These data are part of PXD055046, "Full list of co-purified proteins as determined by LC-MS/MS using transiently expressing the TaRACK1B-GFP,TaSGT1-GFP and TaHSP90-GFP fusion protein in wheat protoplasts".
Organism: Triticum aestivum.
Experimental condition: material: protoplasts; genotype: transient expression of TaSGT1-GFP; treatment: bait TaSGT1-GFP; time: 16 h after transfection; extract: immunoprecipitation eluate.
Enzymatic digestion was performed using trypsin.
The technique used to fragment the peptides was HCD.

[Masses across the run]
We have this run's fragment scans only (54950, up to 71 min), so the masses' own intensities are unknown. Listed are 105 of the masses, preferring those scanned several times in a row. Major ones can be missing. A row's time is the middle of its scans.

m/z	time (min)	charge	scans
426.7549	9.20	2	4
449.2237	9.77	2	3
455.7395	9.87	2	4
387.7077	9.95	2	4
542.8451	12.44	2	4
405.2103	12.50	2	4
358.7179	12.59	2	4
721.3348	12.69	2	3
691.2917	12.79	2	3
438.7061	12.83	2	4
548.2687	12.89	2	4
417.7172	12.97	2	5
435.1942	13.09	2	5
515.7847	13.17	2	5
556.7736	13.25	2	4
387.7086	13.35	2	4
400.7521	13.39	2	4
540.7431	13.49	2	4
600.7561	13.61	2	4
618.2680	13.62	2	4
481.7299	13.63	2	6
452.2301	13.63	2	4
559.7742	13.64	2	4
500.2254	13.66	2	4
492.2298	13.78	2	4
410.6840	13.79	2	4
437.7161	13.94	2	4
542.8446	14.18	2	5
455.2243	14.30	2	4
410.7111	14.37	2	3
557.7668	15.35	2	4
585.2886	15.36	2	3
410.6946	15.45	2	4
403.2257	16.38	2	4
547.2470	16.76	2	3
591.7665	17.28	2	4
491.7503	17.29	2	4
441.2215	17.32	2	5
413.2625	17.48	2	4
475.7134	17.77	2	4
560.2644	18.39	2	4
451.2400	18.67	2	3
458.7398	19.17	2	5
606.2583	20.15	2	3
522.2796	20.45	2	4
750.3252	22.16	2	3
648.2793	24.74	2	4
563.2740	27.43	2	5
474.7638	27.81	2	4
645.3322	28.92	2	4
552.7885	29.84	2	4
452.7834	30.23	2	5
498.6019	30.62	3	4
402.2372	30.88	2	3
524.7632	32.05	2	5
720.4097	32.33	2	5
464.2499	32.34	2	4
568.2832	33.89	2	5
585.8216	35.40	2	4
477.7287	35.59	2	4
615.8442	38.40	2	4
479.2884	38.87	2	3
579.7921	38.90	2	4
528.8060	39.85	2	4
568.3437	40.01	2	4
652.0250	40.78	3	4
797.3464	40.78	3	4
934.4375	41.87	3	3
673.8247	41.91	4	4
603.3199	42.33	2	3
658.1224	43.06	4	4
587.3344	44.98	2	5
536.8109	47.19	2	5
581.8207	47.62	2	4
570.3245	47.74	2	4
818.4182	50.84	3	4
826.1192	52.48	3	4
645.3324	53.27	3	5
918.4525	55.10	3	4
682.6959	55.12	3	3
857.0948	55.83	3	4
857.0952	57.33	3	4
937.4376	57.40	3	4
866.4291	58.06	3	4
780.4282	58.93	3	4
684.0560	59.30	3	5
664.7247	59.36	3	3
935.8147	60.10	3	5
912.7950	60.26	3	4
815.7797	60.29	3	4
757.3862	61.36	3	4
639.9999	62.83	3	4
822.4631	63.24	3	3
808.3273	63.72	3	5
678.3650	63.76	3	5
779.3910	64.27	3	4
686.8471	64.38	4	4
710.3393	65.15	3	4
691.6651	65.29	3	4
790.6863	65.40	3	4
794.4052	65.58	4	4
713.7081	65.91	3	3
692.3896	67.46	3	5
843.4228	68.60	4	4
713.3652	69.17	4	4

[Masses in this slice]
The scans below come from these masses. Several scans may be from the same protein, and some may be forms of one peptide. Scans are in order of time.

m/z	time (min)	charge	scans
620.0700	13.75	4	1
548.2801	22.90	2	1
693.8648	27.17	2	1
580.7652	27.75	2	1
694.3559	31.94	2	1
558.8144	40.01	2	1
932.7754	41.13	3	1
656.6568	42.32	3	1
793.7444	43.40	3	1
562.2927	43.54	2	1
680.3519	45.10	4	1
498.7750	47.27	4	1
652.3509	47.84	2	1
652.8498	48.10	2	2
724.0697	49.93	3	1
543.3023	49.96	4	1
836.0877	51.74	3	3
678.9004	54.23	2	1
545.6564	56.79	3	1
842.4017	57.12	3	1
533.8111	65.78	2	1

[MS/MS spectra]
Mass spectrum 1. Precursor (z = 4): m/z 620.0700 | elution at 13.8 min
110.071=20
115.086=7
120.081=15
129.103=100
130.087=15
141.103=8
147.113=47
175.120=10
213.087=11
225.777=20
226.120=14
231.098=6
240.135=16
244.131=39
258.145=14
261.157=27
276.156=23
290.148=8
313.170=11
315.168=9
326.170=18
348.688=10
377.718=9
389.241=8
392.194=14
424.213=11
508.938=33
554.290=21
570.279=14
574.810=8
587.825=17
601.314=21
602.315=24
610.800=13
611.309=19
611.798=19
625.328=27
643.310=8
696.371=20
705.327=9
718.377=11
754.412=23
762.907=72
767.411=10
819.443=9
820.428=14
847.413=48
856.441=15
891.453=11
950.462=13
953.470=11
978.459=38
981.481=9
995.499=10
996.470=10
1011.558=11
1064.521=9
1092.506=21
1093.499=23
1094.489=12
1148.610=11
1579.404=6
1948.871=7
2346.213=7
Fragment matches: y1+ = 175.120; y6+ = 754.412; y6++ = 377.718; y8+ = 1011.558; y9+ = 1148.610; y9++ = 574.810; y13++ = 762.907; y13+++ = 508.938; y14++ = 820.428; y16++ = 891.453; b3+ = 315.168; b6+ = 554.290; b7+ = 625.328; b7++ = 313.170; b8+ = 696.371; b8++ = 348.688; b9+ = 767.411; b11+ = 953.470; y15-NH3++ = 847.413; PAA internal = 240.135; Imm-H = 110.071
Rank 1: KADPAAAAAADPAAHHEKPEQKPR 0.90
Source protein: RRM domain-containing protein (A0A3B6CHQ1)

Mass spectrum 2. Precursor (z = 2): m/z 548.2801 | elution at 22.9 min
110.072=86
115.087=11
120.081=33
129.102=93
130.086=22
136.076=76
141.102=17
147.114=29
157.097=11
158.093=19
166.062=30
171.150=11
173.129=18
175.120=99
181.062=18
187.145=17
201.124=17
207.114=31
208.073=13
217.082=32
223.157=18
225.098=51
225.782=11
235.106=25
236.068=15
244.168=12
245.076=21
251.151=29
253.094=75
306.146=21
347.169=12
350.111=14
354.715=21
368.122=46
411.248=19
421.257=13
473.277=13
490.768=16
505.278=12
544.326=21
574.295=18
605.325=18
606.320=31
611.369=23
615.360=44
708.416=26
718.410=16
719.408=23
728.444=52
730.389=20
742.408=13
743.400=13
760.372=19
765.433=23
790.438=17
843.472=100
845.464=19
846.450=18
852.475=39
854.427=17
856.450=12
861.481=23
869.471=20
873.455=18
Fragment matches: y1+ = 175.120; y5+ = 544.326; y6+ = 615.360; y7+ = 728.444; y8+ = 843.472; y9++ = 490.768; b2+ = 253.094; b3+ = 368.122; y1-NH3+ = 158.093; b3-H2O+ = 350.111; a2+ = 225.098; Imm-H = 110.072
Rank 1: DHDLAAQIGR 0.99
Source protein: ubiquitinyl hydrolase 1 (CFC21_042378, A0A9R1FL52)

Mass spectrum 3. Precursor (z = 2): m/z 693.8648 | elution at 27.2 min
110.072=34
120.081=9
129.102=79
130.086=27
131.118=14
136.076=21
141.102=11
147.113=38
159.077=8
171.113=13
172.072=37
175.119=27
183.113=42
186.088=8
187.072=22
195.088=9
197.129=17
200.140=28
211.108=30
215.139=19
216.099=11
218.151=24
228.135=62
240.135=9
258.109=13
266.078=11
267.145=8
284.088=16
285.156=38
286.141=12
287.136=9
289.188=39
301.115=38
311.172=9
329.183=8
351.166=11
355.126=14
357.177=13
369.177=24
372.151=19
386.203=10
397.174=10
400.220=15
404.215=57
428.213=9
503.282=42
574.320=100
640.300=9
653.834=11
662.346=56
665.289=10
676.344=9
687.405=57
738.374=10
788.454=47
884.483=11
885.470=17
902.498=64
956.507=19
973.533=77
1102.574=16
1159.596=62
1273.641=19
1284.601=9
Fragment matches: y1+ = 147.113; y2+ = 218.151; y3+ = 289.188; y4+ = 404.215; y5+ = 503.282; y6+ = 574.320; y7+ = 687.405; y8+ = 788.454; y9+ = 902.498; y10+ = 973.533; y11+ = 1102.574; y12+ = 1159.596; y13+ = 1273.641; b2+ = 228.135; b3+ = 285.156; y1-H2O+ = 129.102; y1-NH3+ = 130.086; y4-H2O+ = 386.203; y9-H2O+ = 884.483; y9-NH3+ = 885.470; y10-NH3+ = 956.507; b2-NH3+ = 211.108; b3-H2O+ = 267.145; b4-NH3+ = 397.174; a2+ = 200.140; GE-CO internal = 159.077; AV internal = 171.113; NG internal = 172.072; AN internal = 186.088; GE internal = 187.072; TI-H2O internal = 197.129; TI internal = 215.139; NT internal = 216.099; GEA internal = 258.109; AVD internal = 286.141; ANT internal = 287.136; NGE internal = 301.115; NTI-H2O internal = 311.172; NTI internal = 329.183; AVDA internal = 357.177; NGEA internal = 372.151; ANTI internal = 400.220
Rank 1: INGEANTIAVDAAK 0.99
Source protein: NAD(P)-binding domain-containing protein (LOC123045364, A0A3B6C6W4)

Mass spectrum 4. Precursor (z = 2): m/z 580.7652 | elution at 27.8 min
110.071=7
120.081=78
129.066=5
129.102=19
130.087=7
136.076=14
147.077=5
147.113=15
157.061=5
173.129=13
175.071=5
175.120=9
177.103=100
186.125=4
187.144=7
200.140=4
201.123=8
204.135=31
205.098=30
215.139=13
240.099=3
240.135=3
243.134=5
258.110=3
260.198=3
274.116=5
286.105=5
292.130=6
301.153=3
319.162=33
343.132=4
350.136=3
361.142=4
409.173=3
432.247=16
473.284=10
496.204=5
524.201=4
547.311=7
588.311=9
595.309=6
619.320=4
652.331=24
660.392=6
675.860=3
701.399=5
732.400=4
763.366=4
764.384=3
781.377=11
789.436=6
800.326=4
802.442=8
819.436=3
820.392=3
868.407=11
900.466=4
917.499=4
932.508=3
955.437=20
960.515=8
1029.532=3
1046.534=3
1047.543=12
Fragment matches: no ion series assigned
Rank 1: no peptide assigned
A peptide near this m/z would explain some peaks: IEQELGTEIK (2+), giving y1+ = 147.113; b2+ = 243.134; y2+ = 260.198; y5+ = 547.311; y6+ = 660.392; y7+ = 789.436; y8+ = 917.499; y9+ = 1046.534

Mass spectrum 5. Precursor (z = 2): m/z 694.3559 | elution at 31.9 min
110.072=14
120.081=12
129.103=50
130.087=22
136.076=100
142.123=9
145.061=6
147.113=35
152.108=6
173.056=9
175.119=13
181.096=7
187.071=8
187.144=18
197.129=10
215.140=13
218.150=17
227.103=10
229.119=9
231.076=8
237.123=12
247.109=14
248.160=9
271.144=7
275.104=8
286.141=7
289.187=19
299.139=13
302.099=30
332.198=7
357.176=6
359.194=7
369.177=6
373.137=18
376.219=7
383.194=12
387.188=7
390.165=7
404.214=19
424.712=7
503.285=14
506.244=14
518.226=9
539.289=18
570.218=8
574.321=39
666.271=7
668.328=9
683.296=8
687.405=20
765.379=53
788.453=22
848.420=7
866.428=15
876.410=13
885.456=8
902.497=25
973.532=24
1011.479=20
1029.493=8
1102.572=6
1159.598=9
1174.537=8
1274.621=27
Relative to scan 3, this peptide measures about 0.98 Da heavier. Recurring here: that scan's y5+, y6+, y7+, y8+, y9+, y10+, y11+ and y12+. Moved by the same mass: scan 3's b2+ to 229.119, b3+ to 286.141, y13+ to 1274.621.
Fragment matches: y1+ = 147.113; y2+ = 218.150; y3+ = 289.187; y4+ = 404.214; y5+ = 503.285; y6+ = 574.321; y7+ = 687.405; y8+ = 788.453; y9+ = 902.497; y10+ = 973.532; y11+ = 1102.572; y12+ = 1159.598; y13+ = 1274.621; b2+ = 229.119; b3+ = 286.141; y1-H2O+ = 129.103; y1-NH3+ = 130.087; y4-NH3+ = 387.188; b7-H2O+ = 683.296; N[Deamidated]GE internal = 302.099; AVDA internal = 357.176; N[Deamidated]GEA internal = 373.137
Rank 1: IN[Deamidated]GEANTIAVDAAK 0.99
Source protein: NAD(P)-binding domain-containing protein (LOC123045364, A0A3B6C6W4)

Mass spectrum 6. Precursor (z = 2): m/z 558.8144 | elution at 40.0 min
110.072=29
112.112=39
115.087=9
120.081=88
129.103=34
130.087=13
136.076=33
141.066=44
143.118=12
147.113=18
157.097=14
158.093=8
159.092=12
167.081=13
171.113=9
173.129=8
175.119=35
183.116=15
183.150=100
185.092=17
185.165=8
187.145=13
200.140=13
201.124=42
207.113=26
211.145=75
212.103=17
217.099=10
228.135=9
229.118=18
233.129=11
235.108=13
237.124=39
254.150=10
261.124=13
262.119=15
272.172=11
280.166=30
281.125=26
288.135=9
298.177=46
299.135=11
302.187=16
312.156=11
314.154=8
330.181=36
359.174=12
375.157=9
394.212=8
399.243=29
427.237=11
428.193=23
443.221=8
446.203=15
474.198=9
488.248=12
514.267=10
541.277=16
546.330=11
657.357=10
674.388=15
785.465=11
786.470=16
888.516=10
Fragment matches: y1+ = 147.113; y5+ = 546.330; y6+ = 674.388; y8+ = 888.516; b2+ = 229.118; y1-H2O+ = 129.103; y1-NH3+ = 130.087; y2-H2O+ = 200.140; y6-NH3+ = 657.357; b3-H2O+ = 312.156; a2+ = 201.124
Rank 1: DLTIQSLQAK 0.80; alternatively something else 0.20
Source protein: Kinesin motor domain-containing protein (LOC123169792, A0A3B6TG79), if the peptide is right

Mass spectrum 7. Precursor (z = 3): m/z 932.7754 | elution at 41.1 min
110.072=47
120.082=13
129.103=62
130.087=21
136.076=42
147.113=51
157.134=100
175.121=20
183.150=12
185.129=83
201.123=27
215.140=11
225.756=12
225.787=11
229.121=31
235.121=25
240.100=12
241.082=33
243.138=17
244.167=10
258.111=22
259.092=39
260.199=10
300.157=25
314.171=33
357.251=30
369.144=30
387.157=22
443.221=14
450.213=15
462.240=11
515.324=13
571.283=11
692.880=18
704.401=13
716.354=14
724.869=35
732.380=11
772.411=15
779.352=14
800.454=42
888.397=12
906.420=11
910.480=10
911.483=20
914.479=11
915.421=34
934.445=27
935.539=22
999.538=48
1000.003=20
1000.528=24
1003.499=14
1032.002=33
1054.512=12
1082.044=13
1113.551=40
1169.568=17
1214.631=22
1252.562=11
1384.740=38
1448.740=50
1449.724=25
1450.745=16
Fragment matches: y1+ = 147.113; y2+ = 260.199; y3+ = 357.251; y6+ = 732.380; y9+ = 999.538; y10+ = 1113.551; y11+ = 1214.631; y13+ = 1448.740; y13++ = 724.869; y18++ = 1003.499; y19++ = 1032.002; b2+ = 185.129; b3+ = 314.171; b4+ = 443.221; b5+ = 571.283; y1-H2O+ = 129.103; y1-NH3+ = 130.087; y9-CH4SO+ = 935.539; y13-CH4SO+ = 1384.740; y13-NH3++ = 716.354; y14-H2O++ = 772.411; y19-CH4SO++ = 1000.003; a2+ = 157.134; PH internal = 235.121; EQ-H2O internal = 240.100; EE-H2O internal = 241.082; EQ internal = 258.111; EE internal = 259.092; PHTN internal = 450.213; Imm-H = 110.072; Imm-Y = 136.076
Rank 1: ALEEQYGGEEELPHTNPGLNM[Oxidation]NPLK 0.99
Source protein: ubiquitinyl hydrolase 1 (CFC21_042378, A0A9R1FL52)

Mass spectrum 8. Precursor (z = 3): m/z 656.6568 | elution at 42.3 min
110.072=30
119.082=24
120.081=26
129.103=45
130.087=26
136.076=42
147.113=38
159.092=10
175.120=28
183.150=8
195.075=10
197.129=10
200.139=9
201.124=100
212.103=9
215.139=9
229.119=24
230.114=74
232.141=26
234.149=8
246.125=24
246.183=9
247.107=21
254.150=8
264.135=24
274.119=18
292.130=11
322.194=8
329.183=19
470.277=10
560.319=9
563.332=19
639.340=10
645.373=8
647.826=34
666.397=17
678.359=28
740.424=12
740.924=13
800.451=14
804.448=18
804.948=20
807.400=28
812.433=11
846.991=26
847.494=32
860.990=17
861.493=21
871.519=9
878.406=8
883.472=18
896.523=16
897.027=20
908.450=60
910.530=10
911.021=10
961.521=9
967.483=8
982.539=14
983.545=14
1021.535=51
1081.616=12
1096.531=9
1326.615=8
Fragment matches: y1+ = 147.113; y2+ = 234.149; y4+ = 470.277; y6+ = 666.397; y9+ = 967.483; y10+ = 1096.531; y12+ = 1326.615; b2+ = 229.119; y1-H2O+ = 129.103; y1-NH3+ = 130.087; a2+ = 201.124; AGT-H2O internal = 212.103; AGT internal = 230.114; Imm-H = 110.072
Rank 1: DIAGTLATEEADDPVHVSK 0.90
Source protein: Kinesin motor domain-containing protein (LOC123169792, A0A3B6TG79)
Apparently also in the isolation window: QYLTEDQIFR (2+), giving y1+ = 175.120; b2+ = 292.130; y4+ = 563.332; y5+ = 678.359; y6+ = 807.400; y7+ = 908.450; y8+ = 1021.535

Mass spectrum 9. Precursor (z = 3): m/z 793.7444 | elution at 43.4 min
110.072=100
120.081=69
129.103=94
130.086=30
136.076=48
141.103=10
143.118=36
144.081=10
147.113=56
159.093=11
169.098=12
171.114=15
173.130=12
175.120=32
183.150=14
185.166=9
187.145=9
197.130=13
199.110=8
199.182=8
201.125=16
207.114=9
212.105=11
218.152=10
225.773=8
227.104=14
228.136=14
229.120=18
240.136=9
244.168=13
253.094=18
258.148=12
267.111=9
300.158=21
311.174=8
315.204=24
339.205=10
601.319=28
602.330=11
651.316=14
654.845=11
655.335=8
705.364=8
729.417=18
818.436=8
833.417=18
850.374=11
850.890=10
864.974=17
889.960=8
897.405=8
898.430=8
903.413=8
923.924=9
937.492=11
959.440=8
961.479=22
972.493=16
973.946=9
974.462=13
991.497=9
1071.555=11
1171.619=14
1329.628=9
Fragment matches: y1+ = 147.113; y5+ = 601.319; y8+ = 972.493; y9+ = 1071.555; y15++ = 864.974; b2+ = 229.120; b3+ = 300.158; b6+ = 651.316; b9+ = 961.479; b11+ = 1171.619; b12++ = 654.845; b15++ = 833.417; b16++ = 889.960; y1-H2O+ = 129.103; y1-NH3+ = 130.086; y2-H2O+ = 258.148; a2+ = 201.125; PNV internal = 311.174; PLHVEE internal = 705.364; Imm-H = 110.072
Rank 1: IDAVHDPNVPLHVEEIPEVEK 0.99
Source protein: ubiquitinyl hydrolase 1 (CFC21_042378, A0A9R1FL52)

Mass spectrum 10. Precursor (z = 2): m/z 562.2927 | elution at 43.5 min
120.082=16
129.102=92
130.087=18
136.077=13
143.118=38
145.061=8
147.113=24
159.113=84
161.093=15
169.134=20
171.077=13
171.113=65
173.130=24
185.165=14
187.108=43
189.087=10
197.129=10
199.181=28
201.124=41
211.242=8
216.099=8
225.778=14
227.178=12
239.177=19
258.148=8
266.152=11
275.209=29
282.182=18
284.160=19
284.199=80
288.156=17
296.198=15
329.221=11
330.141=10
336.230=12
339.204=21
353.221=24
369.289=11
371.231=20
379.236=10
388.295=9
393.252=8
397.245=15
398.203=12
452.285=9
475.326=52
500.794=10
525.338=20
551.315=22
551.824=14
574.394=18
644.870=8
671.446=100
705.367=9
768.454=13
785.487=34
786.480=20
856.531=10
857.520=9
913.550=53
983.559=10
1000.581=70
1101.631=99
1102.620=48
Fragment matches: no ion series assigned
Rank 1: none found

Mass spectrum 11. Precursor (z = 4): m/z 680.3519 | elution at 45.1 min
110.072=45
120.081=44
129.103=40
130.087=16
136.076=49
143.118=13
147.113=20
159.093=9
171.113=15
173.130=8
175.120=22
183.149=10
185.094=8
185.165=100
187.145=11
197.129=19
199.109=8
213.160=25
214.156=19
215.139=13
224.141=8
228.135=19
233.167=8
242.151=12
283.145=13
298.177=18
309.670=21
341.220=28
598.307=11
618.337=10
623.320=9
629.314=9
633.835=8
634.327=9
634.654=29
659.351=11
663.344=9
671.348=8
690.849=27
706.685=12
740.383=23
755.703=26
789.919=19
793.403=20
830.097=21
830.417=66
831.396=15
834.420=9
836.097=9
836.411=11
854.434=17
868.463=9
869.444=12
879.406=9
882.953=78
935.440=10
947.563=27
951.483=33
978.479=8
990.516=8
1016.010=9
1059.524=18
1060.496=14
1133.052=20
Fragment matches: y1+ = 175.120; y5+ = 618.337; y5++ = 309.670; y10++ = 598.307; y11++ = 633.835; y12++ = 690.849; y13++ = 740.383; y14++ = 789.919; y15++ = 854.434; y16++ = 882.953; y17++ = 951.483; y17+++ = 634.654; y18++ = 1016.010; y19++ = 1059.524; y19+++ = 706.685; y20++ = 1133.052; y20+++ = 755.703; y21+++ = 793.403; y22+++ = 836.097; b2+ = 213.160; b3+ = 341.220; y7-NH3+ = 879.406; y8-NH3+ = 978.479; a2+ = 185.165; QL-CO internal = 214.156; VQ internal = 228.135; QL internal = 242.151; Imm-H = 110.072; Imm-F = 120.081; Imm-Y = 136.076
Rank 1: LVQLFSEHGEVVNATVVYDRETGR 0.99
Source protein: RRM domain-containing protein (CFC21_109206, A0A9R1MK49)

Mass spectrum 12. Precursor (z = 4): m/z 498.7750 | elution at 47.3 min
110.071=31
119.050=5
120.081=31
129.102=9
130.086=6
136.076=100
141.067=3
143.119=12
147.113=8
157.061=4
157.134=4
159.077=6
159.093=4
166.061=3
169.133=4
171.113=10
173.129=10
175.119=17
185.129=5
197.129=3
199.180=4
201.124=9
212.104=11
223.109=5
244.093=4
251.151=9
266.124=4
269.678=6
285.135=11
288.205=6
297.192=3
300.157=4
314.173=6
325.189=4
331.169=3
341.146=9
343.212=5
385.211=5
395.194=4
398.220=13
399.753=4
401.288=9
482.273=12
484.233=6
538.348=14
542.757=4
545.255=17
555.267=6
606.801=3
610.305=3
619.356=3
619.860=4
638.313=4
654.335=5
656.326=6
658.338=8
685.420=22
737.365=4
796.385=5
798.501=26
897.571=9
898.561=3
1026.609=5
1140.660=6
Fragment matches: y1+ = 175.119; y2+ = 288.205; y3+ = 401.288; y4+ = 538.348; y4++ = 269.678; y5+ = 685.420; y5++ = 343.212; y6+ = 798.501; y6++ = 399.753; y7+ = 897.571; y8+ = 1026.609; y9+ = 1140.660; y10++ = 619.356; b2+ = 171.113; b6+ = 654.335; a2+ = 143.119; PNE internal = 341.146; LFH internal = 398.220; AFHQ internal = 484.233; Imm-H = 110.071; Imm-F = 120.081; y10++ isotope = 619.860
Rank 1: VAFHQATPNEVLFHIIR 0.99
Source protein: ubiquitinyl hydrolase 1 (CFC21_042378, A0A9R1FL52)

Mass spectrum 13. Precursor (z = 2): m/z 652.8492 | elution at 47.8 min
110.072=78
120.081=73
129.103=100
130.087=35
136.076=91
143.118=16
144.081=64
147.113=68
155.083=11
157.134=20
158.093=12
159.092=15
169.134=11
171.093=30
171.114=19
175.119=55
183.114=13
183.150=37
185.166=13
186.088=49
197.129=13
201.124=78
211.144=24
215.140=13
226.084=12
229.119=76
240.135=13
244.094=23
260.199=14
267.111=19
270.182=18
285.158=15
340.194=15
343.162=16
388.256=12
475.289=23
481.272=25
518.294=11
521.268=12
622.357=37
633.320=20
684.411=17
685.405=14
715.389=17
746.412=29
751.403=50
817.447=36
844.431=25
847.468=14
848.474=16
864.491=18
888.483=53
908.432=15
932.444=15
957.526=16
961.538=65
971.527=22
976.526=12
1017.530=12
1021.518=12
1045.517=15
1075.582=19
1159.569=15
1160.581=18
Fragment matches: y1+ = 147.113; y2+ = 260.199; y4+ = 388.256; y5+ = 475.289; y6+ = 622.357; y7+ = 751.403; y8+ = 864.491; y9+ = 961.538; y9++ = 481.272; y10+ = 1075.582; b2+ = 229.119; b3+ = 343.162; y1-H2O+ = 129.103; y1-NH3+ = 130.087; a2+ = 201.124; Imm-F = 120.081
Rank 1: VENPLEFSGALK picked at isotope +1 0.99
Source protein: Kinesin motor domain-containing protein (LOC123169792, A0A3B6TG79)

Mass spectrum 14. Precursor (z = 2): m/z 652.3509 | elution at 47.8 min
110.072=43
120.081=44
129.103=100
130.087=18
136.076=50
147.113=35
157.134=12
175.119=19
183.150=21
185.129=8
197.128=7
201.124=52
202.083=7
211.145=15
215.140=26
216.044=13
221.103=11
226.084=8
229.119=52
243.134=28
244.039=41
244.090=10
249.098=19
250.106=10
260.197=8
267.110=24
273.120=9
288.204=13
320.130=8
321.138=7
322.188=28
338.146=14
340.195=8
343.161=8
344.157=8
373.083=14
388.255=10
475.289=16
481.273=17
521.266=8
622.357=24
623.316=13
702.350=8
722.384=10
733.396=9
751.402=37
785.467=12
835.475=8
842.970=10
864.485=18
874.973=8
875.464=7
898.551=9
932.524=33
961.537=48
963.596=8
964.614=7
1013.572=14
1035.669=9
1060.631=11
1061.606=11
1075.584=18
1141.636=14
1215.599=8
Fragment matches: y1+ = 147.113; y2+ = 260.197; y4+ = 388.255; y5+ = 475.289; y6+ = 622.357; y7+ = 751.402; y8+ = 864.485; y9+ = 961.537; y9++ = 481.273; y10+ = 1075.584; b2+ = 229.119; b3+ = 343.161; y1-H2O+ = 129.103; y1-NH3+ = 130.087; y7-H2O+ = 733.396; a2+ = 201.124; Imm-F = 120.081
Rank 1: VENPLEFSGALK 0.99
Source protein: Kinesin motor domain-containing protein (LOC123169792, A0A3B6TG79)
Apparently also in the isolation window: LEIASNALQDLSLRPQGK (3+), giving b2+ = 243.134; y7+ = 785.467; y8+ = 898.551; y9+ = 1013.572; y10+ = 1141.636

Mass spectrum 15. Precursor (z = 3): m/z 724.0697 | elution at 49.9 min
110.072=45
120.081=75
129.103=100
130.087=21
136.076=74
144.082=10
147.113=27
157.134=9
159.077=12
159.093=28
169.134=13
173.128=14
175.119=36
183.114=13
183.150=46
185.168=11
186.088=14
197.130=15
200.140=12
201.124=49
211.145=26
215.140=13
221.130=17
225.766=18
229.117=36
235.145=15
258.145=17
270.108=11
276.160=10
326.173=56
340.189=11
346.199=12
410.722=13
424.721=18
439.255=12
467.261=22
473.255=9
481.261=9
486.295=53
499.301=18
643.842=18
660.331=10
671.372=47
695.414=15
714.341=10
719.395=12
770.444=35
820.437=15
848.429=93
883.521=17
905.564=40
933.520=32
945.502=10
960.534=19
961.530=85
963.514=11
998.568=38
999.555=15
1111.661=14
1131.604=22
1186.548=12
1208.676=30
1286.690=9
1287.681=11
Fragment matches: y1+ = 147.113; y2+ = 276.160; y4+ = 486.295; y6+ = 671.372; y7+ = 770.444; y8+ = 883.521; y9+ = 998.568; y11+ = 1208.676; b4+ = 499.301; b6+ = 719.395; b7+ = 848.429; b7++ = 424.721; b8++ = 481.261; b11+ = 1286.690; b11++ = 643.842; y1-H2O+ = 129.103; y1-NH3+ = 130.087; y2-H2O+ = 258.145; a7+ = 820.437; PLD internal = 326.173; EIP internal = 340.189; IPLD internal = 439.255; Imm-Y = 136.076
Rank 1: RKVDGYEIPLDIVGQPLEK picked at isotope +1 0.99
Source protein: NAD(P)-binding domain-containing protein (LOC123045364, A0A3B6C6W4)

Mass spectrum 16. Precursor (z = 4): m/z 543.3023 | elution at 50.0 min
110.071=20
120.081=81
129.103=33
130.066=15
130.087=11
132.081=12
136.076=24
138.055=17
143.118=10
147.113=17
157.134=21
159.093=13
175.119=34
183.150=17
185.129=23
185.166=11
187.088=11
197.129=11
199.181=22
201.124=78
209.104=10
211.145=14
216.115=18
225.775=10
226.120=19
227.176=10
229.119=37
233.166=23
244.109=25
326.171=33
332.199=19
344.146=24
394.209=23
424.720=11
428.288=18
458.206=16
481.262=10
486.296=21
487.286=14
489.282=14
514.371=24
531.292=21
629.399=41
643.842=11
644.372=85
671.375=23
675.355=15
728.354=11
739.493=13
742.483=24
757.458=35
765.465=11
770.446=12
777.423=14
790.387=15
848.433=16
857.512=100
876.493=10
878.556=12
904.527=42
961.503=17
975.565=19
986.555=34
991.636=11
Fragment matches: y1+ = 147.113; y4+ = 486.296; y6+ = 671.375; y7+ = 770.446; b7+ = 848.433; b7++ = 424.720; b8++ = 481.262; b11++ = 643.842; y1-H2O+ = 129.103; y1-NH3+ = 130.087; Imm-Y = 136.076
Rank 1: RKVDGYEIPLDIVGQPLEK picked at isotope +1 0.90
Source protein: NAD(P)-binding domain-containing protein (LOC123045364, A0A3B6C6W4)

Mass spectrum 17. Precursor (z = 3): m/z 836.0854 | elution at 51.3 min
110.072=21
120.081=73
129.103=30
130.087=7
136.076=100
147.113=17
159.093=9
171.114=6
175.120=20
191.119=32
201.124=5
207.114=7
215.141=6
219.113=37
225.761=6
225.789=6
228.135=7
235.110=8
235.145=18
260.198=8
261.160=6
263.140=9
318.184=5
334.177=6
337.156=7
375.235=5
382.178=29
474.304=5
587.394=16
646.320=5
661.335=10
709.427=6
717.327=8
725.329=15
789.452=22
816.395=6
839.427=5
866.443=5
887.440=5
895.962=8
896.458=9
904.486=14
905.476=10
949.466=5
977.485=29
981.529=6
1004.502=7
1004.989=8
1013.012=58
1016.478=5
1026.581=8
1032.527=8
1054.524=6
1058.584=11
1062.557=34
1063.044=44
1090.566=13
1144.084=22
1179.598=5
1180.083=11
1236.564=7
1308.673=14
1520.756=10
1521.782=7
Fragment matches: y1+ = 175.120; y3+ = 375.235; y4+ = 474.304; y5+ = 587.394; y7+ = 789.452; y8+ = 904.486; y9+ = 1032.527; y11+ = 1308.673; y13+ = 1520.756; y15++ = 895.962; y16++ = 977.485; y17++ = 1013.012; y18++ = 1062.557; y19++ = 1144.084; y20++ = 1179.598; b2+ = 219.113; b3+ = 382.178; b17++ = 1016.478; y8-NH3+ = 887.440; y11-NH3++ = 646.320; y17-NH3++ = 1004.502; a2+ = 191.119; VA internal = 171.114; LS internal = 201.124; AY-CO internal = 207.114; AY internal = 235.110; YV-CO internal = 235.145; YV internal = 263.140; AYV internal = 334.177; Imm-F = 120.081; Imm-Y = 136.076; y15++ isotope = 896.458
Rank 1: FAYVAYNRPDYLQDSDIVLSR picked at isotope +1 0.99
Source protein: ubiquitinyl hydrolase 1 (CFC21_042378, A0A9R1FL52)

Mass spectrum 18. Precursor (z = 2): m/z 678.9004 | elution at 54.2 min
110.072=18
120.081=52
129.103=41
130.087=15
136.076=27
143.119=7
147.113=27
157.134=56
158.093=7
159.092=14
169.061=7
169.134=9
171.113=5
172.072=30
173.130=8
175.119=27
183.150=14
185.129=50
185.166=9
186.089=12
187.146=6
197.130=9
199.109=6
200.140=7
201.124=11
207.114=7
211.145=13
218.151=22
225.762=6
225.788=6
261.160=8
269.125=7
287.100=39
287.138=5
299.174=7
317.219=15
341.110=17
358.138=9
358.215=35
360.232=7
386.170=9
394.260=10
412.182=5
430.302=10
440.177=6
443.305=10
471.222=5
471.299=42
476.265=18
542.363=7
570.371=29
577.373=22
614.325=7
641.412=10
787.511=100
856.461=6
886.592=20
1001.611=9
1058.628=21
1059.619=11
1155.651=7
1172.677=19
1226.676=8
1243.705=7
Fragment matches: y1+ = 147.113; y2+ = 218.151; y3+ = 317.219; y4+ = 430.302; y5+ = 577.373; y7+ = 787.511; y7++ = 394.260; y8+ = 886.592; y9+ = 1001.611; y10+ = 1058.628; y11+ = 1172.677; y12+ = 1243.705; b2+ = 185.129; b3+ = 299.174; b5+ = 471.222; y1-H2O+ = 129.103; y1-NH3+ = 130.087; y2-H2O+ = 200.140; y2-NH3+ = 201.124; y11-NH3+ = 1155.651; y12-NH3+ = 1226.676; a2+ = 157.134; VA-CO internal = 143.119; AN-CO internal = 158.093; VP-CO internal = 169.134; VA internal = 171.113; NG internal = 172.072; PI-CO internal = 183.150; AN internal = 186.089; VP internal = 197.130; PI internal = 211.145; IF internal = 261.160; NGD internal = 287.100; ANGD internal = 358.138; PIF internal = 358.215; FLV internal = 360.232; NGDV internal = 386.170; PIFL internal = 471.299; PIFLV internal = 570.371; Imm-F = 120.081
Rank 1: IANGDVPIFLVAK 0.99
Source protein: Clp R domain-containing protein (LOC123122316, A0A3B6MVC4)

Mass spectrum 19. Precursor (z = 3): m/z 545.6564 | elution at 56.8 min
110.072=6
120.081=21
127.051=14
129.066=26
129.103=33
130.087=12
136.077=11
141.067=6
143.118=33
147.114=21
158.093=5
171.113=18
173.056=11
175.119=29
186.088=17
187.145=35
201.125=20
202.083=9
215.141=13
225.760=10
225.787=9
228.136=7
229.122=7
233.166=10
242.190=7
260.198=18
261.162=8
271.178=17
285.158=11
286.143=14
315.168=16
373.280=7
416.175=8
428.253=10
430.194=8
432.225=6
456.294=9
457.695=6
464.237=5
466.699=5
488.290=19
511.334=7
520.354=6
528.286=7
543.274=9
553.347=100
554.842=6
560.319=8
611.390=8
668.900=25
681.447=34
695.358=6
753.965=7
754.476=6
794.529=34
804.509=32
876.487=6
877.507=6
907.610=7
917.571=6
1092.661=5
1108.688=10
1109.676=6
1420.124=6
Fragment matches: y1+ = 175.119; y4+ = 456.294; y5+ = 553.347; y6+ = 681.447; y7+ = 794.529; y8+ = 907.610; y9++ = 511.334; y10+ = 1108.688; y10++ = 554.842; y11++ = 611.390; y12++ = 668.900; y14++ = 753.965; b2+ = 129.066; b3+ = 186.088; a3+ = 158.093; GLD internal = 286.143; ISN internal = 315.168; ISNL internal = 428.253; DISN internal = 430.194
Rank 1: GAGLDISNLLKPPLAR 0.99
Source protein: Clp R domain-containing protein (LOC123122316, A0A3B6MVC4)

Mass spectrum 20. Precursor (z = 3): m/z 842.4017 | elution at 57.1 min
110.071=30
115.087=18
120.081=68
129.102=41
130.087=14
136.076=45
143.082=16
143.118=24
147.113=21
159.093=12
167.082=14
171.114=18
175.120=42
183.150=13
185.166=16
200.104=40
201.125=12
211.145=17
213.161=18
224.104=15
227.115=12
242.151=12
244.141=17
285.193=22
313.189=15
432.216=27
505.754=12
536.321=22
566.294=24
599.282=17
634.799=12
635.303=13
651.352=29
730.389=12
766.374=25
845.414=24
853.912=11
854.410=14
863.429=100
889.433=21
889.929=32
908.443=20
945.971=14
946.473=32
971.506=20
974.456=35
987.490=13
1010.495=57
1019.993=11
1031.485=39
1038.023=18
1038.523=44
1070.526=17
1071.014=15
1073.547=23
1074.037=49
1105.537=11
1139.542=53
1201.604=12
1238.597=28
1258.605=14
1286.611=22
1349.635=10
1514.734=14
Fragment matches: y1+ = 175.120; y4+ = 536.321; y5+ = 651.352; y6+ = 766.374; y7+ = 863.429; y7++ = 432.216; y8+ = 1010.495; y8++ = 505.754; y9+ = 1139.542; y10+ = 1238.597; b2+ = 244.141; b6+ = 730.389; b7+ = 845.414; b8+ = 974.456; b9+ = 1031.485; b12+ = 1286.611; b14+ = 1514.734; b2-NH3+ = 227.115; b11-H2O++ = 599.282; b12-H2O++ = 634.799; b12-NH3++ = 635.303; a12+ = 1258.605; AV-CO internal = 143.118; AV internal = 171.114; PL-CO internal = 183.150; PL internal = 211.145; Imm-F = 120.081
Rank 1: SRPLFEDEGPSAVEFPDDFTIR picked at isotope +1 0.99
Source protein: Kinesin motor domain-containing protein (LOC123169792, A0A3B6TG79)

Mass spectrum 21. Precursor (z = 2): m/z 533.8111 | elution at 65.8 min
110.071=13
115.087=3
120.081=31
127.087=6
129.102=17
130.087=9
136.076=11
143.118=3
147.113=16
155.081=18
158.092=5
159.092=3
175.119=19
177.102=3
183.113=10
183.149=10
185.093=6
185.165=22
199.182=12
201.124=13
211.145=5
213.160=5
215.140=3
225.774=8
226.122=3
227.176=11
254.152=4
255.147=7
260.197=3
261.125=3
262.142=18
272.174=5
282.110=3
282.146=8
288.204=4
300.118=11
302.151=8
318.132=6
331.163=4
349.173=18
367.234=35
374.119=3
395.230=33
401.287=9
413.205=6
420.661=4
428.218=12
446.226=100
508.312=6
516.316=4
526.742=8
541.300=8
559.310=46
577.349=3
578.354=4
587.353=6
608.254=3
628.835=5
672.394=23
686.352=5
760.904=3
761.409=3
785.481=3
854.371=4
Fragment matches: y1+ = 147.113; y5+ = 559.310; y6+ = 672.394; y7+ = 785.481; b3+ = 282.146; b4+ = 395.230; b5+ = 508.312; y1-H2O+ = 129.102; y1-NH3+ = 130.087; y5-H2O+ = 541.300; a3+ = 254.152; a4+ = 367.234; TDVP internal = 413.205
Rank 1: [Gln->pyro-Glu]-QGILLTDVPK 0.90
Source protein: Chalcone synthase (CFC21_105840, A0A9R1MD10)

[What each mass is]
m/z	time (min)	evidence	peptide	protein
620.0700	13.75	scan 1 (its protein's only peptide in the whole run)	KADPAAAAAADPAAHHEKPEQKPR	RRM domain-containing protein (A0A3B6CHQ1) (rests on one peptide)
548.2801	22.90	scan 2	DHDLAAQIGR	ubiquitinyl hydrolase 1 (A0A9R1FL52)
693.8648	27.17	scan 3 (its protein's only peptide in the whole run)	INGEANTIAVDAAK	NAD(P)-binding domain-containing protein (A0A3B6C6W4) (rests on one peptide)
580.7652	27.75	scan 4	unknown	-
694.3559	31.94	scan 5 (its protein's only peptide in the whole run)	IN[Deamidated]GEANTIAVDAAK	NAD(P)-binding domain-containing protein (A0A3B6C6W4) (rests on one peptide)
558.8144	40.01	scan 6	DLTIQSLQAK (uncertain)	Kinesin motor domain-containing protein (A0A3B6TG79), if the peptide is right
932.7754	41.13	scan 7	ALEEQYGGEEELPHTNPGLNM[Oxidation]NPLK	ubiquitinyl hydrolase 1 (A0A9R1FL52)
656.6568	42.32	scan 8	DIAGTLATEEADDPVHVSK	Kinesin motor domain-containing protein (A0A3B6TG79)
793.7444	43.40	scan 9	IDAVHDPNVPLHVEEIPEVEK	ubiquitinyl hydrolase 1 (A0A9R1FL52)
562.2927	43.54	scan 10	unknown	-
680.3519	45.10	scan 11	LVQLFSEHGEVVNATVVYDRETGR	RRM domain-containing protein (A0A9R1MK49)
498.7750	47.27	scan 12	VAFHQATPNEVLFHIIR	ubiquitinyl hydrolase 1 (A0A9R1FL52)
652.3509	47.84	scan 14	VENPLEFSGALK	Kinesin motor domain-containing protein (A0A3B6TG79)
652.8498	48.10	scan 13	VENPLEFSGALK picked at isotope +1	Kinesin motor domain-containing protein (A0A3B6TG79)
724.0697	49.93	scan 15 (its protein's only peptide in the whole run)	RKVDGYEIPLDIVGQPLEK picked at isotope +1	NAD(P)-binding domain-containing protein (A0A3B6C6W4) (rests on one peptide)
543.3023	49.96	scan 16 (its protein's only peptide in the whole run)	RKVDGYEIPLDIVGQPLEK picked at isotope +1	NAD(P)-binding domain-containing protein (A0A3B6C6W4) (rests on one peptide)
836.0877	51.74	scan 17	FAYVAYNRPDYLQDSDIVLSR picked at isotope +1	ubiquitinyl hydrolase 1 (A0A9R1FL52)
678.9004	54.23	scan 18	IANGDVPIFLVAK	Clp R domain-containing protein (A0A3B6MVC4)
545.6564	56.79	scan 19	GAGLDISNLLKPPLAR	Clp R domain-containing protein (A0A3B6MVC4)
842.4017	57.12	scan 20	SRPLFEDEGPSAVEFPDDFTIR picked at isotope +1	Kinesin motor domain-containing protein (A0A3B6TG79)
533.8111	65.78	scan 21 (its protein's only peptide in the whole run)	[Gln->pyro-Glu]-QGILLTDVPK	Chalcone synthase (A0A9R1MD10) (rests on one peptide)

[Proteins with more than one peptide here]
- Scans 2, 7, 9, 12 and 17: 5 peptides of ubiquitinyl hydrolase 1 (CFC21_042378, A0A9R1FL52). These scans cover residues 481-505, 571-580, 899-915, 962-982 and 1043-1063 of its 1104 residues.
- Scans 3, 5, 15 and 16: 2 peptides of NAD(P)-binding domain-containing protein (LOC123045364, A0A3B6C6W4). These scans cover residues 160-173 and 230-248 of its 310 residues.
- Scans 8, 13, 14 and 20: 3 peptides of Kinesin motor domain-containing protein (LOC123169792, A0A3B6TG79). These scans cover residues 148-169, 307-318 and 1011-1029 of its 1289 residues. Scan 6 may belong here too.
- Scans 18 and 19: 2 peptides of Clp R domain-containing protein (LOC123122316, A0A3B6MVC4). These scans cover residues 320-332 and 390-405 of its 930 residues.